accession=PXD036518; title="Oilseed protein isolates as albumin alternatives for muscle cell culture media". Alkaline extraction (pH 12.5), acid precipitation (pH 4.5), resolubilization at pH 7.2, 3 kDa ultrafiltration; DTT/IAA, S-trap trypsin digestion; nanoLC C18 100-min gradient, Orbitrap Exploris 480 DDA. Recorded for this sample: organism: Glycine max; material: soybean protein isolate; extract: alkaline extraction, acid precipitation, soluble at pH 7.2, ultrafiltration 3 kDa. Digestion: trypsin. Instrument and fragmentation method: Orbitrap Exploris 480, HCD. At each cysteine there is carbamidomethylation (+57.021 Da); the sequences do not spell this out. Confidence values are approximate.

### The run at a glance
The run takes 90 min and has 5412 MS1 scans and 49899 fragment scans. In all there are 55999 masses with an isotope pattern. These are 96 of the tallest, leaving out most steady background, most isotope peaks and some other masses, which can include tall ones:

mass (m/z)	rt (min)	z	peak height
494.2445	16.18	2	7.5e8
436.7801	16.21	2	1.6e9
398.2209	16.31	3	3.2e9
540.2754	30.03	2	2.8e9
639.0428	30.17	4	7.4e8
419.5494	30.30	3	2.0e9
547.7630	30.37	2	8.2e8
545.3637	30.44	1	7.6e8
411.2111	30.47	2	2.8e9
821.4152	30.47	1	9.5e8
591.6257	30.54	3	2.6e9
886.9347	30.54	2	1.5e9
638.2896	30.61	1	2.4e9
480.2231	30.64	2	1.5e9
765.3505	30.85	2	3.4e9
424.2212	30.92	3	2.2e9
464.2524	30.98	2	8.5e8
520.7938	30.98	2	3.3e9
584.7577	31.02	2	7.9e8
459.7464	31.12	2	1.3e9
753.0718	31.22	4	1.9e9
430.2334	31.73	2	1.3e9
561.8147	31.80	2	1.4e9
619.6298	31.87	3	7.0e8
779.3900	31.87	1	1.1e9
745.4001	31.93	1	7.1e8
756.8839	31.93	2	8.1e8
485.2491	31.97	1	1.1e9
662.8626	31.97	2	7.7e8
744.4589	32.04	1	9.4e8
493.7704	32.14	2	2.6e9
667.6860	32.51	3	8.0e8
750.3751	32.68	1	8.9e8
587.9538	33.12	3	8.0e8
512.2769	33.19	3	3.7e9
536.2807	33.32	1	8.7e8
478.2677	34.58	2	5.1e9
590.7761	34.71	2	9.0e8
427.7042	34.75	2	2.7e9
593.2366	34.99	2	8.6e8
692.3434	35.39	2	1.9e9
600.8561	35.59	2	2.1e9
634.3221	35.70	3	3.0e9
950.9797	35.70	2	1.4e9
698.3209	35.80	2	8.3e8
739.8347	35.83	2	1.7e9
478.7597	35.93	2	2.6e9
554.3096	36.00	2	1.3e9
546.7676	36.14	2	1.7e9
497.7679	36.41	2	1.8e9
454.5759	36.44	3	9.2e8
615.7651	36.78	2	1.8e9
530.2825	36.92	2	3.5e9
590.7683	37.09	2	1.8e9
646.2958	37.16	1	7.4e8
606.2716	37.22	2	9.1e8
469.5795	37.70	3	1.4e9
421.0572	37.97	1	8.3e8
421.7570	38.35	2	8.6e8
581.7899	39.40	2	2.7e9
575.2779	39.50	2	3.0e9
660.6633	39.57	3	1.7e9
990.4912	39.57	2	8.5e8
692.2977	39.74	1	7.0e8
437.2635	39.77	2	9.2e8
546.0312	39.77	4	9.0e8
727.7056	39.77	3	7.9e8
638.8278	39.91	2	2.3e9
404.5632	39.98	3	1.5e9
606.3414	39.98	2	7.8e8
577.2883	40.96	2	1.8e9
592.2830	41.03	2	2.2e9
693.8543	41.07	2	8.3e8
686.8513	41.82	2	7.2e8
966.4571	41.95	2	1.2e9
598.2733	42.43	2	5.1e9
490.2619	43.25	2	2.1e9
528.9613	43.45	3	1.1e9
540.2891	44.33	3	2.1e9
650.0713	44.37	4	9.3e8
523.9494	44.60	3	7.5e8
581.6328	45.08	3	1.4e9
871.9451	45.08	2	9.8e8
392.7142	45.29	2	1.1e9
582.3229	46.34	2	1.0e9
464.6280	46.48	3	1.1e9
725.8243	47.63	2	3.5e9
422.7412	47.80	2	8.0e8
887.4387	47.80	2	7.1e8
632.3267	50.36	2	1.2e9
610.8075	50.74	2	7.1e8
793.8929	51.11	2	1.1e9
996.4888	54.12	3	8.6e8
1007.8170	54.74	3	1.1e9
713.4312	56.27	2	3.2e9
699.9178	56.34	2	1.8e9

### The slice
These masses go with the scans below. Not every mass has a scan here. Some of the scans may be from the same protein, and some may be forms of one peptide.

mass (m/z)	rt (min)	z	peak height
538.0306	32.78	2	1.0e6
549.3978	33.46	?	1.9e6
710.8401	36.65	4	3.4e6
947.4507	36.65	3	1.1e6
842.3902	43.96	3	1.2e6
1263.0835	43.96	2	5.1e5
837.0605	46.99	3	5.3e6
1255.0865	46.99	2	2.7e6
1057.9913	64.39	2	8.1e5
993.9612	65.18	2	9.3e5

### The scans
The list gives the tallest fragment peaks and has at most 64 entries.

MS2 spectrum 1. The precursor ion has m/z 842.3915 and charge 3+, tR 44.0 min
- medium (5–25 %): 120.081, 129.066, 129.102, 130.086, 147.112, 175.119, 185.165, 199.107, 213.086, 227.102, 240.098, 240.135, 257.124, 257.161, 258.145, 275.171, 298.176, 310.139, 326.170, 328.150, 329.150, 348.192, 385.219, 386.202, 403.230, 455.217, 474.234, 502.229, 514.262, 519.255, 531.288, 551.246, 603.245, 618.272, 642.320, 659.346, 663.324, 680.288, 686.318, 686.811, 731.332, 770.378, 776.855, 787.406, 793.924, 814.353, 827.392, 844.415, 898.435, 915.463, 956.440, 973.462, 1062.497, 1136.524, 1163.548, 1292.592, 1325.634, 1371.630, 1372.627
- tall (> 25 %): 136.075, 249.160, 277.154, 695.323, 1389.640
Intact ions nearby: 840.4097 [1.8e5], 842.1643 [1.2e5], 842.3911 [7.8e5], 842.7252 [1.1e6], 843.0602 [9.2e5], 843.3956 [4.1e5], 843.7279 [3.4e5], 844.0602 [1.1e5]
Assignment: YLAGNPDIEYPETM[Oxidation]QQQQQQK
Chance of being right: 0.99
Source protein: Glycinin G4 (GY4, P02858)
Fragment ions:
imm(Y) 136.075
a2 249.160
y11 1389.640
y11^2 695.323
b2 277.154
y5 659.346
y1 147.112
y1-H2O 129.102
y7 915.463
y9 1163.548
b9 973.462
y2-NH3 258.145
internal PE 227.102
y11-NH3^2 686.811
y6 787.406
b10 1136.524
internal PD 213.086
b5-NH3 502.229
y11-CH4SO 1325.634
y8 1062.497
internal PDI 326.170
b5 519.255
y7-NH3 898.435
y3-NH3 386.202
y12^2 776.855
internal PDIEY 618.272
y4 531.288
internal QQ 257.124
y11-H2O^2 686.318
internal PET-H2O 310.139
y1-NH3 130.086
y2 275.171
y3 403.230
internal PE-CO 199.107
y4-NH3 514.262
b7 731.332
y2-H2O 257.161
b9-NH3 956.440
y6-NH3 770.378
internal PET 328.150
y11-CH4SO^2 663.324
y10 1292.592
y11-H2O isotope 1372.627
y3-H2O 385.219
y5-NH3 642.320
internal AG 129.066
y11-H2O 1371.630
internal PETM[Oxidation]Q 603.245
b8 844.415
b8-NH3 827.392
b3 348.192

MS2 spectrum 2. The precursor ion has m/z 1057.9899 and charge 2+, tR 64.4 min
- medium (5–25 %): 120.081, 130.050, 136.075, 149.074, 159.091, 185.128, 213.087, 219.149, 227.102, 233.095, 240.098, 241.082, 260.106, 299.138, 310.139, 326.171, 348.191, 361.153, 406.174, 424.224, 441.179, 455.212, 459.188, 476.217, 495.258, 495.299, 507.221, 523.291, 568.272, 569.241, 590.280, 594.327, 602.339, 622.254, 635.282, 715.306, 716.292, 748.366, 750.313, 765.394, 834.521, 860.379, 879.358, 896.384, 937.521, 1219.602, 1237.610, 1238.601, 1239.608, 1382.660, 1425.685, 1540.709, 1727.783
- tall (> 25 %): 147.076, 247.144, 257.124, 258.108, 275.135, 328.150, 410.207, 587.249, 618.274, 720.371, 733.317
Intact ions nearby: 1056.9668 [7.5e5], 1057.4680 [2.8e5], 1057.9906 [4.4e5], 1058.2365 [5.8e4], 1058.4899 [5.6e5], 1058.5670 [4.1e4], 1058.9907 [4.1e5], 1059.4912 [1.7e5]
Assignment: VFYLAGNPDIEYPETMQQ
Chance of being right: 0.99
Source protein: Glycinin G4 (GY4, P02858)
Fragment ions:
y6 733.317
y2-NH3 258.108
y2-H2O 257.124
y2 275.135
internal PET 328.150
internal PETMQ 587.249
b3 410.207
b2 247.144
y1 147.076
internal PDIEY 618.274
y7 896.384
internal PET-H2O 310.139
y6-NH3 716.292
b7 765.394
imm(Y) 136.075
y1-NH3 130.050
b7-NH3 748.366
internal MQ 260.106
internal PE 227.102
y3 406.174
internal PDIE 455.212
b11 1219.602
y6-H2O 715.306
internal PETM 459.188
internal PD 213.087
internal FYL 424.224
internal FYLA 495.258
imm(F) 120.081
y4 507.221
internal TMQ 361.153
b5 594.327
a2 219.149
internal YLA 348.191
y7-NH3 879.358
b12 1382.660
internal TM 233.095
internal LA 185.128
a4 495.299
b4 523.291
internal PDI 326.171

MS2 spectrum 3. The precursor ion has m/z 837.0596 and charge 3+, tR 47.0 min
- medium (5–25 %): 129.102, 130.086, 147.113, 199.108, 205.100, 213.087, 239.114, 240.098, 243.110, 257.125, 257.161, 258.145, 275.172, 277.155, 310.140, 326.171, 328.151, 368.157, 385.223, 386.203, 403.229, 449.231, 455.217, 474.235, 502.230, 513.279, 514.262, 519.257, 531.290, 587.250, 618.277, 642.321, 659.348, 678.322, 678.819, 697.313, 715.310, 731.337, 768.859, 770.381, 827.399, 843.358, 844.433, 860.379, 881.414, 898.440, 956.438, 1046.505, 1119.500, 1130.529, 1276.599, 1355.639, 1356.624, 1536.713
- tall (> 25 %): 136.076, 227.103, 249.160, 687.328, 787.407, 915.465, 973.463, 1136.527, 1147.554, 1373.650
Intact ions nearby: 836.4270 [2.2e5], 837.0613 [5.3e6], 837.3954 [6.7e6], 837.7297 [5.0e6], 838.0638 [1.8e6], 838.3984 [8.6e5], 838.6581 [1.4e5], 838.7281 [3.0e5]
Compared with scan 1, the neutral mass is about 16.00 Da lighter. Shared peaks include scan 1's b10, y1, y2, y3, y4, y5, y6 and y7. Moved by the same mass, divided by the ion's charge: scan 1's y8 to 1046.505, y9 to 1147.554, y10 to 1276.599, y11 to 1373.650, y11^2 to 687.328.
Assignment: YLAGNPDIEYPETMQQQQQQK
Chance of being right: 0.99
Source protein: Glycinin G4 (GY4, P02858)
Fragment ions:
imm(Y) 136.076
y11 1373.650
a2 249.160
y7 915.465
y6 787.407
b9 973.463
internal PE 227.103
y11^2 687.328
y9 1147.554
b10 1136.527
y5 659.348
b2 277.155
y7-NH3 898.440
internal PET-H2O 310.140
y8 1046.505
internal PET 328.151
internal PDIEY 618.277
y1 147.113
y4 531.290
y6-NH3 770.381
internal PDIE 455.217
b5 519.257
internal PD 213.087
b7 731.337
internal QQ 257.125
y11-NH3^2 678.819
y2-NH3 258.145
y5-NH3 642.321
internal PE-CO 199.108
y11-NH3 1356.624
y3-NH3 386.203
y4-NH3 514.262
y1-H2O 129.102
y3 403.229
b9-NH3 956.438
y1-NH3 130.086
y2 275.172
b10-NH3 1119.500
internal PDI 326.171
y3-H2O 385.223
b5-NH3 502.230
y10 1276.599
internal PETMQ 587.250
internal PETMQQ 715.310
y12^2 768.859
y9-NH3 1130.529
y11-H2O 1355.639
y2-H2O 257.161
b8-NH3 827.399
y4-H2O 513.279
y11-H2O^2 678.322
y12 1536.713
internal AGN 243.110
y14-NH3^2 881.414

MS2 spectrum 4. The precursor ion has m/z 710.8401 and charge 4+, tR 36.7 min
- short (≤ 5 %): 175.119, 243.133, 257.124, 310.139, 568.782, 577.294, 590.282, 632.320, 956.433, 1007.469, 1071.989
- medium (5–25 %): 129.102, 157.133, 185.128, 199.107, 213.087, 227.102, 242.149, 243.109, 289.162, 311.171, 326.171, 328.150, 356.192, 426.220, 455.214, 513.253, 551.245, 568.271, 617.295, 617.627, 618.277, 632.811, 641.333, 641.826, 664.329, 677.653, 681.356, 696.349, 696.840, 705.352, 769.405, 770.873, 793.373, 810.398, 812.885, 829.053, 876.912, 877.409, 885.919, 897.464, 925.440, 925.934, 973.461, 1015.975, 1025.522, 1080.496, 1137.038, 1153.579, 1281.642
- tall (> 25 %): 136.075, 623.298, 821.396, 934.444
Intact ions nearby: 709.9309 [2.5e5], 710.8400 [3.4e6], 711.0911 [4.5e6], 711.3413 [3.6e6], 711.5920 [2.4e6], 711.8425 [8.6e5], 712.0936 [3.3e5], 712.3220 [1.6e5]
Assignment: LAGNPDIEYPETMQQQQQQKSHGGR
Chance of being right: 0.99
Source protein: Glycinin G4 (GY4, P02858)
Fragment ions:
y16^2 934.444
imm(Y) 136.075
y14^2 821.396
y16^3 623.298
y17^2 1015.975
internal PD 213.087
b8 810.398
a2 157.133
b2 185.128
y16-NH3^2 925.934
y15^2 885.919
y13^2 770.873
y12-NH3^2 696.840
y5 513.253
y12^2 705.352
internal PDIE 455.214
internal PE 227.102
y3 289.162
y18^2 1080.496
b6 568.271
b4 356.192
y4 426.220
b9 973.461
internal PDI 326.171
internal PE-CO 199.107
y11-NH3^2 632.811
internal PDIEY 618.277
y16-H2O^2 925.440
internal PET 328.150
y15-NH3^2 877.409
y12-H2O^2 696.349
y14-NH3^2 812.885
y8 897.464
y10 1153.579
y7 769.405
y17^3 677.653
y9 1025.522
b8-NH3 793.373
y15-H2O^2 876.912
b3 242.149
b7 681.356
b7-NH3 664.329
y19^2 1137.038
y11 1281.642
y21^3 829.053
internal AGN 243.109
b6-NH3 551.245
y18-NH3^2 1071.989
y10^2 577.294
y10-NH3^2 568.782
internal PET-H2O 310.139
internal IE 243.133
y11-H2O^2 632.320
y1 175.119
b9-NH3 956.433
internal QQ 257.124
y17-NH3^2 1007.469

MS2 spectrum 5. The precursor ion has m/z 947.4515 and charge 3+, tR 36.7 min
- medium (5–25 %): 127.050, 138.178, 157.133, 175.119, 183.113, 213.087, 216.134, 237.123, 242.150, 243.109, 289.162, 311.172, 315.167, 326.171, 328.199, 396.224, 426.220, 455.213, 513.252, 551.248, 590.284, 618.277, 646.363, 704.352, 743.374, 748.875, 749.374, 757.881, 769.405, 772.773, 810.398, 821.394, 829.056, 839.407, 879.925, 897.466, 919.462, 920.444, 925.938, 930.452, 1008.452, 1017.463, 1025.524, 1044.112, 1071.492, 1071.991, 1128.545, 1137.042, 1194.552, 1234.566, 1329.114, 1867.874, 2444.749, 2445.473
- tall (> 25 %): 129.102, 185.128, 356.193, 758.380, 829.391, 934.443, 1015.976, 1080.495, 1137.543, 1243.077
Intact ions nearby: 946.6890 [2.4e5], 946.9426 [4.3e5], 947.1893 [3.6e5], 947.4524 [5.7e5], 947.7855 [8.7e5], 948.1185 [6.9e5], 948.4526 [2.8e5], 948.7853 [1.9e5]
Same neutral mass as scan 4, in a different charge state and at about the same time. Shared peaks include that scan's y7, y8, y9, y14^2, y16^2, y17^2, y18^2 and y19^2.
Assignment: LAGNPDIEYPETMQQQQQQKSHGGR
Chance of being right: 0.99
Source protein: Glycinin G4 (GY4, P02858)
Fragment ions:
y16^2 934.443
y21^2 1243.077
y17^2 1015.976
y18^2 1080.495
b2 185.128
b4 356.193
a2 157.133
internal PD 213.087
y3 289.162
y18-NH3^2 1071.991
y16-NH3^2 925.938
y20^2 1194.552
y19^2 1137.042
b6-NH3 551.248
internal PDI 326.171
y14^2 821.394
b3 242.150
internal PDIEY 618.277
y5 513.252
internal PDIE 455.213
y4 426.220
internal AGN 243.109
a4 328.199
y9 1025.524
y21-NH3^2 1234.566
internal KS 216.134
y16 1867.874
y7 769.405
y8 897.466
b8 810.398
y18-H2O^2 1071.492
y1 175.119

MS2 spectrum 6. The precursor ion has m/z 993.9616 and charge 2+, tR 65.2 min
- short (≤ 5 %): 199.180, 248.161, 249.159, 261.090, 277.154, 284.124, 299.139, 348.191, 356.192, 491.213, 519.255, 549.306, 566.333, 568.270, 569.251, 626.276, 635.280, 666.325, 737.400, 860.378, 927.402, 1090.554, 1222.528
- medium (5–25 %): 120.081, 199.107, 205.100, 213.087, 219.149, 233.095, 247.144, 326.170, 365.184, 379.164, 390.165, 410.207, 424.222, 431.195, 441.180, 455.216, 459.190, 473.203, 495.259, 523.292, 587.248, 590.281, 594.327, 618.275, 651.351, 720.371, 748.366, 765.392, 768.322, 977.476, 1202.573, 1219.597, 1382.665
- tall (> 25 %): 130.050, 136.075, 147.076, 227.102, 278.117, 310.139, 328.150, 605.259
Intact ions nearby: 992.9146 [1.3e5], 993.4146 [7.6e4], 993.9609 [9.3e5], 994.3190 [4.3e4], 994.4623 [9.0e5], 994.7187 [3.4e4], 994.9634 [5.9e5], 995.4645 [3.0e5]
Against scan 2, the neutral mass is about 128.06 Da lighter. Recurring here: scan 2's b2, b3, b4, b5, b7, b11, b12 and y1. Shifted by that mass: that scan's y3 to 278.117 (y2 here), y4 to 379.164 (y3 here), y6 to 605.259 (y5 here), y7 to 768.322 (y6 here).
Assignment: VFYLAGNPDIEYPETMQ
Chance of being right: 0.99
Source protein: Glycinin G4 (GY4, P02858)
Fragment ions:
y1 147.076
y5 605.259
internal PET 328.150
y2 278.117
y1-NH3 130.050
internal PET-H2O 310.139
imm(Y) 136.075
internal PE 227.102
b3 410.207
b2 247.144
y6 768.322
b7-NH3 748.366
y5-H2O 587.248
internal PETM 459.190
internal PDIEY 618.275
b7 765.392
y3 379.164
internal PDIE 455.216
b5 594.327
b11 1219.597
a2 219.149
internal TM-CO 205.100
internal PD 213.087
internal FYL 424.222
imm(F) 120.081
b4 523.292
internal PE-CO 199.107
internal FYLA 495.259
b12 1382.665
internal PDI 326.170
internal TM 233.095
b6 651.351
internal EYP 390.165
b9 977.476
b11-NH3 1202.573
a5 566.333
internal YL 277.154
b10 1090.554
y2-NH3 261.090
internal YPET 491.213
y10 1222.528
internal YL-CO 249.159
internal LAGN 356.192
a7 737.400
internal YLA 348.191

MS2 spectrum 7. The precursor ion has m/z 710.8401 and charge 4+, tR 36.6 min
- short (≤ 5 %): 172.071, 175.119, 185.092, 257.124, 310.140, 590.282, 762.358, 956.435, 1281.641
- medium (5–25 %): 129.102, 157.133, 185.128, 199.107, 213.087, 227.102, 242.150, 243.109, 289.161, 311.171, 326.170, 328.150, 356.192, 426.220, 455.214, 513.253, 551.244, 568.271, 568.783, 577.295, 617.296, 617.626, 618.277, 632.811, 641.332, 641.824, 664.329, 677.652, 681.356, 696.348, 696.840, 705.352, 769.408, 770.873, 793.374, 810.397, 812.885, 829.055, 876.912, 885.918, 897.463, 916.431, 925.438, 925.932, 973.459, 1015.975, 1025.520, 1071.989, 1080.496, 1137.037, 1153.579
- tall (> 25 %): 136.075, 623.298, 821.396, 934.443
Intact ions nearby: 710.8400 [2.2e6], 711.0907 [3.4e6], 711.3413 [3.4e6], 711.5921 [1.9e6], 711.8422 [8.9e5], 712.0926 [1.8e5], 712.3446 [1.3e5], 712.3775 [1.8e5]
Same precursor as scan 4 and at about the same time. Shared peaks include that scan's y15^2, y16^2, y16^3, y17^2, y17^3, y18^2, y19^2 and y21^3.
Assignment: LAGNPDIEYPETMQQQQQQKSHGGR
Chance of being right: 0.99
Source protein: Glycinin G4 (GY4, P02858)
Fragment ions:
y16^2 934.443
imm(Y) 136.075
y14^2 821.396
y16^3 623.298
y17^2 1015.975
internal PD 213.087
y13^2 770.873
b8 810.397
y15^2 885.918
b2 185.128
y12^2 705.352
y16-NH3^2 925.932
a2 157.133
internal PE 227.102
y12-NH3^2 696.840
y5 513.253
internal PDIE 455.214
y3 289.161
y18^2 1080.496
y4 426.220
b4 356.192
b6 568.271
internal PDI 326.170
y11-NH3^2 632.811
internal PDIEY 618.277
internal PET 328.150
b9 973.459
internal PE-CO 199.107
y8 897.463
y15-H2O^2 876.912
y9 1025.520
y16-H2O^2 925.438
y14-NH3^2 812.885
y17^3 677.652
y12-H2O^2 696.348
b7-NH3 664.329
y21^3 829.055
b7 681.356
internal AGN 243.109
b8-NH3 793.374
y10 1153.579
b6-NH3 551.244
y18-NH3^2 1071.989
y10-NH3^2 568.783
y10^2 577.295
y19^2 1137.037
y7 769.408
b3 242.150
b9-NH3 956.435
y1 175.119
internal PD-CO 185.092
y11 1281.641
internal PET-H2O 310.140
y13-NH3^2 762.358
internal GN 172.071
internal QQ 257.124

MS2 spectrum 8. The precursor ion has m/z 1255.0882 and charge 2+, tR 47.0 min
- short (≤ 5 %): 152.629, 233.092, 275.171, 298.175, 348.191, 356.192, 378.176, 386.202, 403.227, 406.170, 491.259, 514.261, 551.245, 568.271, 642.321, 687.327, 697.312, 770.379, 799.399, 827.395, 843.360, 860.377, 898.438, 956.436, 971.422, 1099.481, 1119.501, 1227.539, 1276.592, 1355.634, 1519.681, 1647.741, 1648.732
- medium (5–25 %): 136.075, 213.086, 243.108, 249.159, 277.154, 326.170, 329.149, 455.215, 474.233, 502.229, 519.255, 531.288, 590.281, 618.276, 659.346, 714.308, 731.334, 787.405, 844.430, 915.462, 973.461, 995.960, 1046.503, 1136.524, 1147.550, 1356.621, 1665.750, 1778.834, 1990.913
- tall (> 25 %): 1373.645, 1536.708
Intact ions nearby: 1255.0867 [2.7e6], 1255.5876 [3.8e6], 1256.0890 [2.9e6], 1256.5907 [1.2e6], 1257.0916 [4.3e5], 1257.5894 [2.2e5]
Same neutral mass as scan 3, at another charge and at about the same time. Shared peaks include scan 3's y6, y7, y8, y9, y10, y11, y11^2 and y12.
Assignment: YLAGNPDIEYPETMQQQQQQK
Chance of being right: 0.99
Source protein: Glycinin G4 (GY4, P02858)
Fragment ions:
y11 1373.645
y12 1536.708
y13 1665.750
y16 1990.913
internal PDIE 455.215
b5 519.255
a2 249.159
b2 277.154
b5-NH3 502.229
internal PDIEY 618.276
y9 1147.550
y11-NH3 1356.621
y7 915.462
internal PD 213.086
y6 787.405
y5 659.346
internal PDI 326.170
y8 1046.503
y16^2 995.960
internal AGN 243.108
b9 973.461
imm(Y) 136.075
b7-NH3 714.308
b7 731.334
y14 1778.834
y4 531.288
b10 1136.524
a5 491.259
b9-NH3 956.436
b3 348.191
b8-NH3 827.395
y13-NH3 1648.732
y10 1276.592
y6-NH3 770.379
y13-H2O 1647.741
y12-NH3 1519.681
y7-NH3 898.438
y5-NH3 642.321
b10-NH3 1119.501
y3-NH3 386.202
y11-H2O 1355.634
y3 403.227
y2 275.171
internal LAGN 356.192
y11^2 687.327
y4-NH3 514.261

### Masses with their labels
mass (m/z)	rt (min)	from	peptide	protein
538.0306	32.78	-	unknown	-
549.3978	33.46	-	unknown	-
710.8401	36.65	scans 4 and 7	LAGNPDIEYPETMQQQQQQKSHGGR	GY4
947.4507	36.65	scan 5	LAGNPDIEYPETMQQQQQQKSHGGR	GY4
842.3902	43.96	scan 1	YLAGNPDIEYPETM[Oxidation]QQQQQQK	GY4
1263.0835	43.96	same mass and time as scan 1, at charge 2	YLAGNPDIEYPETM[Oxidation]QQQQQQK	GY4
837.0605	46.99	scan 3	YLAGNPDIEYPETMQQQQQQK	GY4
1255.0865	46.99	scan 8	YLAGNPDIEYPETMQQQQQQK	GY4
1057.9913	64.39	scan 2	VFYLAGNPDIEYPETMQQ	GY4
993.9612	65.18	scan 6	VFYLAGNPDIEYPETMQ	GY4

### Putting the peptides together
- Scans 1, 2, 3, 4, 5, 6, 7 and 8: 4 peptides of Glycinin G4 (GY4, P02858). These scans cover residues 186-213 of its 563 residues.